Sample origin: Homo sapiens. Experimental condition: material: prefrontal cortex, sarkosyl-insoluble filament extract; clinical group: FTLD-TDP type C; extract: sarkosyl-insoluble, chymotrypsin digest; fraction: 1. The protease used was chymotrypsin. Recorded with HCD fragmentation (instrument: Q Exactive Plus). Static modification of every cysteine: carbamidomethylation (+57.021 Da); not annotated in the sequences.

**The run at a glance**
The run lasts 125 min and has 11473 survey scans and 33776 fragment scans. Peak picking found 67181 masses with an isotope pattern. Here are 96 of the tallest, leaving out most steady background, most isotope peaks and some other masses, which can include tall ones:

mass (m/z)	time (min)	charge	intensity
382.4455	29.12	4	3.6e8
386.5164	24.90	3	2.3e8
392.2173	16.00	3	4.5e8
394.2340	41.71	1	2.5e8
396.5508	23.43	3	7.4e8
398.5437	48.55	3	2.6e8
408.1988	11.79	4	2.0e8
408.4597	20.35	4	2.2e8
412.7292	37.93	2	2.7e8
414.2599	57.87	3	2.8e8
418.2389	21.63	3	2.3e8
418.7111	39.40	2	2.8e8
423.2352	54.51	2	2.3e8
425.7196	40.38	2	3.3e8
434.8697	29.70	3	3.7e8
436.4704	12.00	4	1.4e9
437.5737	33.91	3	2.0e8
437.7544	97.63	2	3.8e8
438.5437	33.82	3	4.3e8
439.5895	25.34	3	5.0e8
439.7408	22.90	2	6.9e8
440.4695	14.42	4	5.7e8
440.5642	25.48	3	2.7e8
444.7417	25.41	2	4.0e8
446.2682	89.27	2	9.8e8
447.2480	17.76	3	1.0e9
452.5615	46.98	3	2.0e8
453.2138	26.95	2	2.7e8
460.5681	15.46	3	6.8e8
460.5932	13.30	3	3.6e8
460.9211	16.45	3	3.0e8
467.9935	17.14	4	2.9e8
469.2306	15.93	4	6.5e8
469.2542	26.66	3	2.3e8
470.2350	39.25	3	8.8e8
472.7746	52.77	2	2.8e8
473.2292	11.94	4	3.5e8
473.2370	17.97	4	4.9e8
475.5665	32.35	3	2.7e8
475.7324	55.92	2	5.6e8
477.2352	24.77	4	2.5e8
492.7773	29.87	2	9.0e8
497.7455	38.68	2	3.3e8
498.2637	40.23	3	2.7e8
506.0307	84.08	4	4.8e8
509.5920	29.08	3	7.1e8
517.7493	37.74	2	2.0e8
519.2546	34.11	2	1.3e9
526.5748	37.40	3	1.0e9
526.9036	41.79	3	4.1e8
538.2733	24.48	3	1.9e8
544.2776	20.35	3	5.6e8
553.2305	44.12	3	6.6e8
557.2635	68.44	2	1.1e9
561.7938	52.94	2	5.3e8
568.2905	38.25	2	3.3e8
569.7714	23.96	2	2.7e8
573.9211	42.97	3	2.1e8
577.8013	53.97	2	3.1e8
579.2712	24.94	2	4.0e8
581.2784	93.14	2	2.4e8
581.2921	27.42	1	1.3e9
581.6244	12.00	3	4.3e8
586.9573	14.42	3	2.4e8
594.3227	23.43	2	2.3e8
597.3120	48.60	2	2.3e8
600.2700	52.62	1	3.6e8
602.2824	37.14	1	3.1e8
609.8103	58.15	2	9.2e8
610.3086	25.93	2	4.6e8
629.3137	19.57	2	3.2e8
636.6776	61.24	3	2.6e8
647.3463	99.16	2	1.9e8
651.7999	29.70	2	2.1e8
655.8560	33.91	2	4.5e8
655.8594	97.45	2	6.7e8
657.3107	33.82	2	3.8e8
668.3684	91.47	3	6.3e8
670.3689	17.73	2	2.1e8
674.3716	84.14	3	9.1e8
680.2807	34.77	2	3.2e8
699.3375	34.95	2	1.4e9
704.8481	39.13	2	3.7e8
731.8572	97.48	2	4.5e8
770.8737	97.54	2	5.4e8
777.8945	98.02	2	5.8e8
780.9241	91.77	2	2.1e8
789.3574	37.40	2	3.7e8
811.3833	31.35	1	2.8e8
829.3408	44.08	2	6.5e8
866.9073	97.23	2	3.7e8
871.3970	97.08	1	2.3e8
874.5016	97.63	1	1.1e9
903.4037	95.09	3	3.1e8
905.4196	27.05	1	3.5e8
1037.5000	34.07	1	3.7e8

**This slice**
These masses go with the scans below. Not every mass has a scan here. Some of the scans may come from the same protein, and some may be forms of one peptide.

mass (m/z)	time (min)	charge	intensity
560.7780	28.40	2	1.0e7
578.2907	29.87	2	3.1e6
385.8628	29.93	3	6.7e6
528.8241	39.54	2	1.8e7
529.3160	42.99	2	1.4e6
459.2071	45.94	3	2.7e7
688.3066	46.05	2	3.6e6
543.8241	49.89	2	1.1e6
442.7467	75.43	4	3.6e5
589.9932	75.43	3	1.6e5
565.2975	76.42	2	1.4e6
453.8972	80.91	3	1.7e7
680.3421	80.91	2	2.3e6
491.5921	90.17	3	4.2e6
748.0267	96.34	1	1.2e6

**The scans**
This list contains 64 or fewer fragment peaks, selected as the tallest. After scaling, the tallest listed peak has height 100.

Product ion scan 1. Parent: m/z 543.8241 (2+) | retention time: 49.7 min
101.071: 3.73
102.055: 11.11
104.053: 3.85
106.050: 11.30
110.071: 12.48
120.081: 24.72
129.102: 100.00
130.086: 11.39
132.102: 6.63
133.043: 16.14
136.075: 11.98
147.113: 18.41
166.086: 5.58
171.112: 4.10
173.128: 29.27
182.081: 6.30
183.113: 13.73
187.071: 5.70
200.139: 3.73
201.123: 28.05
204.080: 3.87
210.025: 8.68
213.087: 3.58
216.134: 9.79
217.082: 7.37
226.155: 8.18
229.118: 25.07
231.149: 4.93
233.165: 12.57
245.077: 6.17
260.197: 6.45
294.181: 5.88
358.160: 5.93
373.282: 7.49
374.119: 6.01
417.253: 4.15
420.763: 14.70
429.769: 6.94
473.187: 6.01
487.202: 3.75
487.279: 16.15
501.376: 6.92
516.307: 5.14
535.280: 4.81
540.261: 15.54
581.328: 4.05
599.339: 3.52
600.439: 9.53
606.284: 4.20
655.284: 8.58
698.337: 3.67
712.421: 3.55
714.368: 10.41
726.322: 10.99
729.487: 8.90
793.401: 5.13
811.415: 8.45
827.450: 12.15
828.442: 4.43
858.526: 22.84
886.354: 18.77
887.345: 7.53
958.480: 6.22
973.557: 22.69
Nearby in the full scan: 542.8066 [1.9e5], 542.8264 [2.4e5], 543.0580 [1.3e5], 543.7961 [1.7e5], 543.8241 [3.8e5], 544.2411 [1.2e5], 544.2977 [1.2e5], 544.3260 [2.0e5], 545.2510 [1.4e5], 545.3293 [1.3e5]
Sequences that fit: {"LDEEVKLIK": "very strong, 99%"}
Fragment ions: imm. E 102.06; y1-H2O 129.10; y1-NH3 130.09; y1 147.11; a2 201.12; b2 229.12; y2 260.20; b3 358.16; y3 373.28; DEE internal 374.12; y7-H2O++ 420.76; y7++ 429.77; DEEV internal 473.19; b4 487.20; y8++ 487.28; y4 501.38; y5 600.44; b6 714.37; y6 729.49; b7 827.45; y7 858.53; y8 973.56

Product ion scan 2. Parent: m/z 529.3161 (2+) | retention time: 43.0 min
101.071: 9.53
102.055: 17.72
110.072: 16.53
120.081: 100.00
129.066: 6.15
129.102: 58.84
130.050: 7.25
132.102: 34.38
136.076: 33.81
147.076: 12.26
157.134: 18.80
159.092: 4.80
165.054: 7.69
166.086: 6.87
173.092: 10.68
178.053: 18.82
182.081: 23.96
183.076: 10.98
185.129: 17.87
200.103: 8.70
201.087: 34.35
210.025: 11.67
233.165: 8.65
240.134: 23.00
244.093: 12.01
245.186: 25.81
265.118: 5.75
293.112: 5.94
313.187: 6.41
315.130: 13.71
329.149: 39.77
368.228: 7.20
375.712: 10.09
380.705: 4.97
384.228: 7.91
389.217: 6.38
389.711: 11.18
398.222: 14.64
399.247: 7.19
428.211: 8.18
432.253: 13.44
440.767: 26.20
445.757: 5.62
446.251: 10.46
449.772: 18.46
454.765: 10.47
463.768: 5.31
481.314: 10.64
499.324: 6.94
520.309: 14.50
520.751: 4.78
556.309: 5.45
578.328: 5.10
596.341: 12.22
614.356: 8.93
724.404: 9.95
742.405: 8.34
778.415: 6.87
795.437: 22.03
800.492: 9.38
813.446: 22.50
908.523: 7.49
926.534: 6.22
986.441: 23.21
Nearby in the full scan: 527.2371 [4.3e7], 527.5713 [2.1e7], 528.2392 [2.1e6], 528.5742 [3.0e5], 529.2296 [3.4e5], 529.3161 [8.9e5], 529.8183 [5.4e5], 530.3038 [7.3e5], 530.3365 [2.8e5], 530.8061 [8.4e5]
Sequences that fit: {"EKKLN(deam)QALL": "very strong, 98%"}
Fragment ions: imm. Q 101.07; a1 102.06; y1 132.10; b2-H2O 240.13; y2 245.19; QAL internal 313.19; N(deam)QA internal 315.13; b3-H2O 368.23; b7-H2O++ 398.22; LN(deam)QA internal 428.21; b8-H2O++ 454.77; b8++ 463.77; b4-H2O 481.31; b4 499.32; p-H2O++ 520.31; b5-H2O 596.34; b5 614.36; b6-H2O 724.40; b6 742.41; b7-H2O 795.44; y7 800.49; b7 813.45; b8-H2O 908.52; b8 926.53

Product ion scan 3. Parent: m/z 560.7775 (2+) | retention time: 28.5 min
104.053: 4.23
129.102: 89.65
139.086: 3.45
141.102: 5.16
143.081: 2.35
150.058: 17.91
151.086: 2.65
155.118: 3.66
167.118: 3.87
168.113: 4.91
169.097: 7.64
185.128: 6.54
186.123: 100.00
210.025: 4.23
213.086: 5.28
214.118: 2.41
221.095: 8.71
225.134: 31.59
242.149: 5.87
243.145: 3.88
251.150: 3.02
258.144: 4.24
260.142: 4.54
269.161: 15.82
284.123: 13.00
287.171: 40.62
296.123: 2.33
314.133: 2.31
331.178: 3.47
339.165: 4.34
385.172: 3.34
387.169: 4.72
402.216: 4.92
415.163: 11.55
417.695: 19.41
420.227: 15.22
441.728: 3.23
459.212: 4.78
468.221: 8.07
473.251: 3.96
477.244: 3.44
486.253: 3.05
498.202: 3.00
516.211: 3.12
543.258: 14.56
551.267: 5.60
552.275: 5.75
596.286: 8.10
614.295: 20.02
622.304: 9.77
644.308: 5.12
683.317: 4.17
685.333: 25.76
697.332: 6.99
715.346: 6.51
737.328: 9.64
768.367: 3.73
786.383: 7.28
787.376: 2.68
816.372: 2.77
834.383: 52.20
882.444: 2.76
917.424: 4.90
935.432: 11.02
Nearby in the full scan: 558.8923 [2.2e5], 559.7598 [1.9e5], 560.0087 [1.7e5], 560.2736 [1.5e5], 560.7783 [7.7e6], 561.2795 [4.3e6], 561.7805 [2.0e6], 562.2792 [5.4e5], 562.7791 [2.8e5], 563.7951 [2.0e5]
Sequences that fit: {"GKTPDAMKAAM": "very strong, 99%"}
Fragment ions: imm. M 104.05; AA internal 143.08; y1 150.06; b2-H2O 168.11; b2-NH3 169.10; b2 186.12; PD internal 213.09; y2 221.10; MK internal 260.14; b3-H2O 269.16; PDA internal 284.12; b3 287.17; TPD-H2O internal 296.12; TPD internal 314.13; AMK internal 331.18; TPDA internal 385.17; y4-H2O 402.22; PDAM internal 415.16; y8++ 417.70; y4 420.23; b9-H2O++ 441.73; y9-H2O++ 459.21; y9++ 468.22; b10-H2O++ 477.24; b10++ 486.25; PDAMK internal 543.26; y5 551.27; PDAMKA internal 614.30; y6 622.30; b7-H2O 683.32; y7 737.33; y8-H2O 816.37; y8 834.38; b9-H2O 882.44; y9-H2O 917.42; y9 935.43

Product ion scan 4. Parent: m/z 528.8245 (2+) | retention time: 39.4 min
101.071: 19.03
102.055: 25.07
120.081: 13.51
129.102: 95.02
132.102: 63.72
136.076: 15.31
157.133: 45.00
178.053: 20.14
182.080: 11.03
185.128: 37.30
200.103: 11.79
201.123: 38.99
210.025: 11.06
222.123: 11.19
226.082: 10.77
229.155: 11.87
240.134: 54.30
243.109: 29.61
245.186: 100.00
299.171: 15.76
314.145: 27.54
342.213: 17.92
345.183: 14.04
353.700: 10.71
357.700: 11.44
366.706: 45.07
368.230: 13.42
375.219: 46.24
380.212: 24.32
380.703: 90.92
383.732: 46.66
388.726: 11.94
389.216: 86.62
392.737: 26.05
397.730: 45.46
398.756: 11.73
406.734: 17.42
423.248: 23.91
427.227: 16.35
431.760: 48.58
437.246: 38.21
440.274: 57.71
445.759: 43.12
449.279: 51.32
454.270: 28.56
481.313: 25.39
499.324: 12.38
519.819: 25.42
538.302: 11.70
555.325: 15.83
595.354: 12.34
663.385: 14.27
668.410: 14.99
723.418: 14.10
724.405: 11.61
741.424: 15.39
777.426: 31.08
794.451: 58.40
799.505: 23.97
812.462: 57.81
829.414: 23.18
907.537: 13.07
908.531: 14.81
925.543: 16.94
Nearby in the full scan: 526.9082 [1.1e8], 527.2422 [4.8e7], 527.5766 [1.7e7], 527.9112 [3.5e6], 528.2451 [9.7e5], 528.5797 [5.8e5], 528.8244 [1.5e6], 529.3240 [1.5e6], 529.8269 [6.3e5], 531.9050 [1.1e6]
Relative to scan 2, the neutral mass is about 0.98 Da lighter. Shared peaks include scan 2's b4, y1 and y2. Shifted by that mass: scan 2's b6 to 741.42, b7 to 812.46, b8 to 925.54, y7 to 799.51.
Sequences that fit: {"EKKLNQALL": "very strong, 99%"}
Fragment ions: imm. Q 101.07; a1 102.06; y1 132.10; b2-H2O 240.13; y2 245.19; NQA internal 314.15; b3-H2O 368.23; b7-H2O++ 397.73; b7++ 406.73; LNQA internal 427.23; b8-H2O++ 454.27; b4-H2O 481.31; b4 499.32; p-H2O++ 519.82; b5-H2O 595.35; b6-H2O 723.42; b6-NH3 724.41; b6 741.42; b7-H2O 794.45; y7 799.51; b7 812.46; b8-H2O 907.54; b8 925.54

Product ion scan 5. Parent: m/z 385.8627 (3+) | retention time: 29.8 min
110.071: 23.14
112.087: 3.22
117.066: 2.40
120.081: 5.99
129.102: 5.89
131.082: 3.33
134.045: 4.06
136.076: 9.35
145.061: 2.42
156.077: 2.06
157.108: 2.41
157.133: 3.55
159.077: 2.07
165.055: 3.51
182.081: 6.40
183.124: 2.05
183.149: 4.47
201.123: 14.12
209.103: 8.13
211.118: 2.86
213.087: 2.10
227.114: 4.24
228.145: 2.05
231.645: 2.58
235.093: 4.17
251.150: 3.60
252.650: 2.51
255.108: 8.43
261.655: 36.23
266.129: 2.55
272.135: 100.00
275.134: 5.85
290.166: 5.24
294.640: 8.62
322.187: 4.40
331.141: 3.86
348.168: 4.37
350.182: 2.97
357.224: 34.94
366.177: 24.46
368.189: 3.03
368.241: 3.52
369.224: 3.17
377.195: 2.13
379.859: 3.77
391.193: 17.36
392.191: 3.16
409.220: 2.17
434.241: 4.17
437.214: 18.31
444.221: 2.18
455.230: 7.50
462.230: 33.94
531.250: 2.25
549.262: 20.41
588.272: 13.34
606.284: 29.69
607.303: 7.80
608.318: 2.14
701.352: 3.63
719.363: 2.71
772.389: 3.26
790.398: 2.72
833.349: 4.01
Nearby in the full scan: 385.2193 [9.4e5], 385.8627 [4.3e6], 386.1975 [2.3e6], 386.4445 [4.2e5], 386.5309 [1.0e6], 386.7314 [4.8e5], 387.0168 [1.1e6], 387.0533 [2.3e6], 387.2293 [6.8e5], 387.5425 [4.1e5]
Sequences that fit: {"DLHALGSARTD": "very strong, 99%"}
Fragment ions: imm. H 110.07; imm. R-NH3 112.09; GS-CO internal 117.07; SA-CO internal 131.08; y1 134.05; GS internal 145.06; SA internal 159.08; a2 201.12; HA internal 209.10; AR internal 228.15; y2 235.09; LH internal 251.15; y5-H2O++ 266.13; y5++ 275.13; y6-H2O++ 294.64; LHA internal 322.19; b3-H2O 348.17; b3 366.18; p-H2O+++ 379.86; y3 391.19; a4 409.22; b4 437.21; y4-H2O 444.22; y9-H2O++ 455.23; y4 462.23; y5-H2O 531.25; y5 549.26; y6-H2O 588.27; y6 606.28; y7-H2O 701.35; y7 719.36; y8-H2O 772.39; y8 790.40

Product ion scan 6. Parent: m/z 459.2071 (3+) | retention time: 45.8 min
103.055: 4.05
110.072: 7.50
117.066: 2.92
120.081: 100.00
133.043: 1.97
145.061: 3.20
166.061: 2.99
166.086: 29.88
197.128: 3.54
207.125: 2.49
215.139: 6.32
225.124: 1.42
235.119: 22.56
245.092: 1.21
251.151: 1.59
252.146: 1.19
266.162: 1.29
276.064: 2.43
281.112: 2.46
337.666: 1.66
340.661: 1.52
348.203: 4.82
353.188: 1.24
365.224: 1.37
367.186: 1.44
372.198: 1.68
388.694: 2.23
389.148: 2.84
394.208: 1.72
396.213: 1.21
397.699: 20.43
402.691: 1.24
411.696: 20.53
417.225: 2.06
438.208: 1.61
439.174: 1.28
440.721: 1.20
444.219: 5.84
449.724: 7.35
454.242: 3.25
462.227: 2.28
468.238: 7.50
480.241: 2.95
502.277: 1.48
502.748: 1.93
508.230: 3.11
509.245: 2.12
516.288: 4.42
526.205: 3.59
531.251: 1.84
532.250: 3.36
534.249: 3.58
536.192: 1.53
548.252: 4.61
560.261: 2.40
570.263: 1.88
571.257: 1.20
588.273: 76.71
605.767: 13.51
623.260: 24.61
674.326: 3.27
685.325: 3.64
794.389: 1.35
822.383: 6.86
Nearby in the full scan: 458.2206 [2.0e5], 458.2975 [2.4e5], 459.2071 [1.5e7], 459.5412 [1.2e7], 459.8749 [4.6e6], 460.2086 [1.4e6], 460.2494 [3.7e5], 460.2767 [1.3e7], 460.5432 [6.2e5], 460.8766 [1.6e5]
Sequences that fit: {"GSARTDPHLCDF": "very strong, 99%"}
Fragment ions: imm. H 110.07; a2 117.07; imm. F 120.08; imm. C(cam) 133.04; b2 145.06; y1 166.09; PH-CO internal 207.13; PH internal 235.12; HL internal 251.15; CD internal 276.06; y2 281.11; PHL internal 348.20; b4 372.20; LCD internal 389.15; b8-H2O++ 402.69; b8++ 411.70; ARTD internal 444.22; b9++ 468.24; PHLC internal 508.23; HLCD internal 526.21; b10++ 548.25; b6-H2O 570.26; b6 588.27; b11++ 605.77; PHLCD internal 623.26; b7 685.33; a8 794.39; b8 822.38

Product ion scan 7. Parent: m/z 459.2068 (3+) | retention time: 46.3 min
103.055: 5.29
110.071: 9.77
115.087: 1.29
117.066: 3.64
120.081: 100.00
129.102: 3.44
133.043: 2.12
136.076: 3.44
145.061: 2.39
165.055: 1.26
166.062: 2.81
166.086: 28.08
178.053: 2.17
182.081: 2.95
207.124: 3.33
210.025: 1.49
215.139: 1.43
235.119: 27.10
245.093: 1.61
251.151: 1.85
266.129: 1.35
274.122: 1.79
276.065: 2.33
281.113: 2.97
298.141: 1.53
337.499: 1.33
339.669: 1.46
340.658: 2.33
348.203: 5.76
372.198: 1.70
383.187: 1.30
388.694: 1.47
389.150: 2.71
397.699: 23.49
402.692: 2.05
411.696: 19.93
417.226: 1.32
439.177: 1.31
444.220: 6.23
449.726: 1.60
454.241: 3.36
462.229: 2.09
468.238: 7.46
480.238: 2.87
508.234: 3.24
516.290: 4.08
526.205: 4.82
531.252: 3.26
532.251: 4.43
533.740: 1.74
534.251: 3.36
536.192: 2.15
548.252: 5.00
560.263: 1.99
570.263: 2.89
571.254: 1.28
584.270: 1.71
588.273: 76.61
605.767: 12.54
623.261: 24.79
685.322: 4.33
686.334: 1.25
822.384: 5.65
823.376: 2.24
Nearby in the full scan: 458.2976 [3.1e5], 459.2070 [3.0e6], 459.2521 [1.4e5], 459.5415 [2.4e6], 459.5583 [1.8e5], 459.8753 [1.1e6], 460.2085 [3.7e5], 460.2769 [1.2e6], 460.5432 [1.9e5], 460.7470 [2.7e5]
Same precursor as scan 6. Shared peaks include scan 6's b7, b8, b8++, b9++, b10++, b11++, y1 and y2.
Sequences that fit: {"GSARTDPHLCDF": "very strong, 99%"}
Fragment ions: imm. H 110.07; a2 117.07; imm. F 120.08; imm. C(cam) 133.04; b2 145.06; y1 166.09; PH-CO internal 207.12; PH internal 235.12; HL internal 251.15; LC internal 274.12; CD internal 276.07; y2 281.11; PHL internal 348.20; b4 372.20; LCD internal 389.15; b8-H2O++ 402.69; b8++ 411.70; ARTD internal 444.22; b9++ 468.24; PHLC internal 508.23; HLCD internal 526.21; b10++ 548.25; b6-H2O 570.26; b6 588.27; b11++ 605.77; PHLCD internal 623.26; b7 685.32; b8 822.38

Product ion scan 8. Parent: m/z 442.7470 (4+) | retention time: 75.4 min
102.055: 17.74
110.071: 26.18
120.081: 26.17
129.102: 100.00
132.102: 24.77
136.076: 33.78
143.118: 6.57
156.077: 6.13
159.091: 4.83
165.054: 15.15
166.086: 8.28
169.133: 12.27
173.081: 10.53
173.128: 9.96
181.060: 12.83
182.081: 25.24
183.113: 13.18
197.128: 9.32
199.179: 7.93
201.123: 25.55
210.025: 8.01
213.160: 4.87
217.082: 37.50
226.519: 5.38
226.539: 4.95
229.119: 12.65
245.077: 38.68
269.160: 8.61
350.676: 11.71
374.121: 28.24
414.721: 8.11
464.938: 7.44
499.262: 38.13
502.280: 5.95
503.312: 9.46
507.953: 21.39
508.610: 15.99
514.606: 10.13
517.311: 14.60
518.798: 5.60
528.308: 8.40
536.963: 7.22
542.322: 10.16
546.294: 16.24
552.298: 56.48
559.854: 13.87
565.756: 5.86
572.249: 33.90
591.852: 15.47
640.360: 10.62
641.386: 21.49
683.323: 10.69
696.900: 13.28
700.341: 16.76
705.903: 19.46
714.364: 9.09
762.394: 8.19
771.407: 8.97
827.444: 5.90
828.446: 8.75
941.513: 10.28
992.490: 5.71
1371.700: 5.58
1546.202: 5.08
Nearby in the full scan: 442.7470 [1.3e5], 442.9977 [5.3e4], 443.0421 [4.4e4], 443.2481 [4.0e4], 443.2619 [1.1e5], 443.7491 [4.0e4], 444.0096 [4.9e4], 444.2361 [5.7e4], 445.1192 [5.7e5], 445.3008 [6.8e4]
Relative to scan 1, the neutral mass is about 681.33 Da heavier. The peaks in common include scan 1's b2, b6 and b7. Shifted by that mass: that scan's y1 to 828.45 (y7 here), y2 to 941.51 (y8 here).
Sequences that fit: {"LDEEVKLIKKMGDHL": "very strong, 99%"}
Fragment ions: imm. E 102.06; imm. H 110.07; y1 132.10; a2 201.12; b2 229.12; y2 269.16; y6++ 350.68; DEE internal 374.12; y7++ 414.72; y9-H2O++ 518.80; b14+++ 546.29; y14+++ 552.30; y5 572.25; y10++ 591.85; y11++ 641.39; y6-NH3 683.32; y12-H2O++ 696.90; y6 700.34; y12++ 705.90; b6 714.36; b7 827.44; y7 828.45; y8 941.51

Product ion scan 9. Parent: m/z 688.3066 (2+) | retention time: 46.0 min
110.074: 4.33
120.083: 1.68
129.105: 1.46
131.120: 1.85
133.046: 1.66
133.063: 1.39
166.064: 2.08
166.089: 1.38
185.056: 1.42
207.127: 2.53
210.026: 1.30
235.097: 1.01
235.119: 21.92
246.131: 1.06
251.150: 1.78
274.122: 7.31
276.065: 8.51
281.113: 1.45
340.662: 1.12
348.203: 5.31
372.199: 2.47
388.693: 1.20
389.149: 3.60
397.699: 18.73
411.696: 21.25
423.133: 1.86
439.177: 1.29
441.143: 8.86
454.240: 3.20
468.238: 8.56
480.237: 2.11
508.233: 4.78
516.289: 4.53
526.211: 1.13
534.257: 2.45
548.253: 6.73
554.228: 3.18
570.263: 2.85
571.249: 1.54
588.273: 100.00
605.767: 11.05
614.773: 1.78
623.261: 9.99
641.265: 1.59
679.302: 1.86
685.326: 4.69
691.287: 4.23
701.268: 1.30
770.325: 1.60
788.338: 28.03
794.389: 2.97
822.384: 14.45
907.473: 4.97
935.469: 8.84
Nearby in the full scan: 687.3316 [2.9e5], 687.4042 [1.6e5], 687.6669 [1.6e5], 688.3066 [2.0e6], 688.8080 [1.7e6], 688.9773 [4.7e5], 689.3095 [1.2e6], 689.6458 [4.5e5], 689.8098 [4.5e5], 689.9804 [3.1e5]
The same neutral mass as scan 7, in a different charge state and at about the same time. Shared peaks include scan 7's b6, b7, b8, b8++, b9++, b10++, b11++ and y2.
Sequences that fit: {"GSARTDPHLCDF": "very strong, 99%"}
Fragment ions: PH internal 235.12; HL internal 251.15; LC internal 274.12; CD internal 276.07; y2 281.11; PHL internal 348.20; b4 372.20; LCD internal 389.15; b8++ 411.70; y3-H2O 423.13; y3 441.14; b9++ 468.24; PHLC internal 508.23; HLCD internal 526.21; b10++ 548.25; y4 554.23; b6-H2O 570.26; b6-NH3 571.25; b6 588.27; b11++ 605.77; PHLCD internal 623.26; p-H2O++ 679.30; b7 685.33; y5 691.29; y6-H2O 770.33; y6 788.34; a8 794.39; b8 822.38; a9 907.47; b9 935.47

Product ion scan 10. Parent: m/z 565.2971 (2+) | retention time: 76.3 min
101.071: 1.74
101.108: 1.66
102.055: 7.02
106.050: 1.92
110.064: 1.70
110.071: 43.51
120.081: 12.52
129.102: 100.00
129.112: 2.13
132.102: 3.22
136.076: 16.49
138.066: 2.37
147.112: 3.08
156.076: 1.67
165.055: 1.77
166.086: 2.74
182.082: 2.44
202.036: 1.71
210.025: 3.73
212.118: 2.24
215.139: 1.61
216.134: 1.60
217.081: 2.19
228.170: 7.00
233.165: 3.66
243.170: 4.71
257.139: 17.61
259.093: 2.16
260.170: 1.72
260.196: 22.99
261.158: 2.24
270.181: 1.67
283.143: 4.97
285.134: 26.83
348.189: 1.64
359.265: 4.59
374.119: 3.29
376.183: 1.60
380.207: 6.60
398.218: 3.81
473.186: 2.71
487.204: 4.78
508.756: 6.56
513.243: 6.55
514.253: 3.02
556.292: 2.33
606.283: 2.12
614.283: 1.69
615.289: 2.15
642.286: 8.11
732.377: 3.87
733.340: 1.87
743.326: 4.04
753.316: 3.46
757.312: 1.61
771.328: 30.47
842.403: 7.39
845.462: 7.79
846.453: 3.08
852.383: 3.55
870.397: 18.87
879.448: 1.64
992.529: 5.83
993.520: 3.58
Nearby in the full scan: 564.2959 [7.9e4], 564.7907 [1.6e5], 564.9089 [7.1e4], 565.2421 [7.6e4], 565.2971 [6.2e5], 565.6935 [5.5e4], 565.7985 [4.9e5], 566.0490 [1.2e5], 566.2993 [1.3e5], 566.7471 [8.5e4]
Sequences that fit: {"HFLDEEVKL": "very strong, 99%"}
Fragment ions: imm. K 101.11; imm. E 102.06; imm. H 110.07; imm. F 120.08; y1 132.10; VK internal 228.17; FL-CO internal 233.17; y2-NH3 243.17; a2 257.14; EE internal 259.09; y2 260.20; FL internal 261.16; b2 285.13; y3 359.27; DEE internal 374.12; FLD internal 376.18; b3-H2O 380.21; b3 398.22; DEEV internal 473.19; LDEE internal 487.20; b4 513.24; p-H2O++ 556.29; b5 642.29; y6 732.38; b6-H2O 753.32; b6 771.33; a7 842.40; y7 845.46; b7-H2O 852.38; b7 870.40; y8 992.53

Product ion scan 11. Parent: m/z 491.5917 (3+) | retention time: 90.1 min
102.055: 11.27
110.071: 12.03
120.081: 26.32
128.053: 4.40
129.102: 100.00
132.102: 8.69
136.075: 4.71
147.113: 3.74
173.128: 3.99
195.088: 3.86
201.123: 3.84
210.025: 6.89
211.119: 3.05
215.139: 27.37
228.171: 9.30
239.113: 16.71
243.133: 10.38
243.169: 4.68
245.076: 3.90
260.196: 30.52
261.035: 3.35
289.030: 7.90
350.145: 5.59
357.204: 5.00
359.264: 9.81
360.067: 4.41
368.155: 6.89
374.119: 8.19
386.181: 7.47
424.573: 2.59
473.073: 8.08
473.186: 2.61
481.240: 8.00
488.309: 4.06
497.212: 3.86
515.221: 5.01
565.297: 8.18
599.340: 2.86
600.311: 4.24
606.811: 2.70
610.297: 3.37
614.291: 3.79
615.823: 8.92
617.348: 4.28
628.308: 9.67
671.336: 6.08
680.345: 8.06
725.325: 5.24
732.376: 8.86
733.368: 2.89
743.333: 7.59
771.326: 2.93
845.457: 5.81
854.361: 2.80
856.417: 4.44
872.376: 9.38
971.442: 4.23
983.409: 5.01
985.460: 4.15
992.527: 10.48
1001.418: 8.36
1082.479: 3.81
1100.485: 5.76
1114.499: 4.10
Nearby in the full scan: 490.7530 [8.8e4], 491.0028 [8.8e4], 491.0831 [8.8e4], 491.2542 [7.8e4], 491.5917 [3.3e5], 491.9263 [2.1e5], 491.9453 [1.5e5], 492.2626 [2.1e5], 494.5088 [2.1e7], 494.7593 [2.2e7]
Compared with scan 10, the neutral mass is about 343.17 Da heavier. Recurring here: scan 10's y1, y2, y3, y6, y7 and y8. Shifted by that mass: scan 10's b2 to 628.31 (b5 here), b4 to 856.42 (b7 here), b5 to 985.46 (b8 here), b6 to 1114.50 (b9 here).
Sequences that fit: {"LETHFLDEEVKL": "very strong, 99%"}
Fragment ions: imm. E 102.06; imm. H 110.07; imm. F 120.08; y1 132.10; TH-CO internal 211.12; a2 215.14; VK internal 228.17; TH internal 239.11; b2 243.13; y2-NH3 243.17; DE internal 245.08; y2 260.20; ETH-H2O internal 350.15; y3 359.26; ETH internal 368.16; DEE internal 374.12; THF internal 386.18; DEEV internal 473.19; b4 481.24; y4 488.31; ETHF internal 515.22; y9++ 565.30; y5-H2O 599.34; a5 600.31; y10-H2O++ 606.81; b5-H2O 610.30; y10++ 615.82; y5 617.35; b5 628.31; b11++ 671.34; y11++ 680.35; y6 732.38; y7 845.46; b7 856.42; b8 985.46; y8 992.53; b9 1114.50

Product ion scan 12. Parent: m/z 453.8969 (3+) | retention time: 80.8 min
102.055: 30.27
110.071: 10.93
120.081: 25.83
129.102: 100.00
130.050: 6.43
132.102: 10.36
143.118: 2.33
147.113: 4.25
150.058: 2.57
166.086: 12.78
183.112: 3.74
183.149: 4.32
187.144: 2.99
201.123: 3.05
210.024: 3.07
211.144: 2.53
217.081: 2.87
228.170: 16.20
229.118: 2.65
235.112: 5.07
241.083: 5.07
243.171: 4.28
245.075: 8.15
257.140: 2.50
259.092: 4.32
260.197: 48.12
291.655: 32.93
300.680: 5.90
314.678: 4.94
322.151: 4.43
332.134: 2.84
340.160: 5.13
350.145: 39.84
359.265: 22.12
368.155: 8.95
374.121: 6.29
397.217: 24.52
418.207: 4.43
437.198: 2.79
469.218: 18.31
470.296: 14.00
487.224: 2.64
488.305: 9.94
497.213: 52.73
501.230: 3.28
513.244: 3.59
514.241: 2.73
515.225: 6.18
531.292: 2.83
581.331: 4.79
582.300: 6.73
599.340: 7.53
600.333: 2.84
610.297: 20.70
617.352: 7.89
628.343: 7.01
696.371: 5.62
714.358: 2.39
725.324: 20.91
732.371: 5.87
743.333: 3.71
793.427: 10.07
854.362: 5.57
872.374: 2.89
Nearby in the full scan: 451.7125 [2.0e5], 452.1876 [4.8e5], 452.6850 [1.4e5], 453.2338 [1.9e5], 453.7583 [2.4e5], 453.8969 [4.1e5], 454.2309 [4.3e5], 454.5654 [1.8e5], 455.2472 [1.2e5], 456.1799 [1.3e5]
Against scan 11, the neutral mass is about 113.08 Da lighter. Recurring here: scan 11's y1, y2, y3, y4, y5 and y6. Shifted by that mass: that scan's b4 to 368.16 (b3 here), b5 to 515.23 (b4 here), b7 to 743.33 (b6 here), b8 to 872.37 (b7 here).
Sequences that fit: {"ETHFLDEEVKL": "very strong, 99%"}
Fragment ions: a1 102.06; imm. H 110.07; imm. F 120.08; y1 132.10; LD-CO internal 201.12; DE-CO internal 217.08; VK internal 228.17; LD internal 229.12; EE-H2O internal 241.08; y2-NH3 243.17; DE internal 245.08; EE internal 259.09; y2 260.20; a3 340.16; b3-H2O 350.15; y3 359.27; b3 368.16; DEE internal 374.12; y4-H2O 470.30; y4 488.31; b4-H2O 497.21; HFLD internal 513.24; b4 515.23; y5-H2O 599.34; b5-H2O 610.30; y5 617.35; y6-H2O 714.36; b6-H2O 725.32; y6 732.37; b6 743.33; b7-H2O 854.36; b7 872.37

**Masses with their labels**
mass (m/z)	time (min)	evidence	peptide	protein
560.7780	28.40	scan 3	GKTPDAMKAAM	FTL
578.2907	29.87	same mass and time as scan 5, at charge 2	DLHALGSARTD	FTL
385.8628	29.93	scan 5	DLHALGSARTD	FTL
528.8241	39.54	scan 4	EKKLNQALL	FTL
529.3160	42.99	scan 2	EKKLN(deam)QALL	FTL
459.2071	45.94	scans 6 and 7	GSARTDPHLCDF	FTL
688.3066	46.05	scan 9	GSARTDPHLCDF	FTL
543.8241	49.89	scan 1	LDEEVKLIK	FTL
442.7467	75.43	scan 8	LDEEVKLIKKMGDHL	FTL
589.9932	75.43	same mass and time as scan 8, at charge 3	LDEEVKLIKKMGDHL	FTL
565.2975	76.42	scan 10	HFLDEEVKL	FTL
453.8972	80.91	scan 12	ETHFLDEEVKL	FTL
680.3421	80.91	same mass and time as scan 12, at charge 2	ETHFLDEEVKL	FTL
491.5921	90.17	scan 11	LETHFLDEEVKL	FTL
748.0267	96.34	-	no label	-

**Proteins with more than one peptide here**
- Scans 1, 2, 3, 4, 5, 6, 7, 8, 9, 10, 11 and 12: 9 peptides of Ferritin light chain (FTL, P02792). These scans cover residues 91-101 and 104-149 of its 175 residues.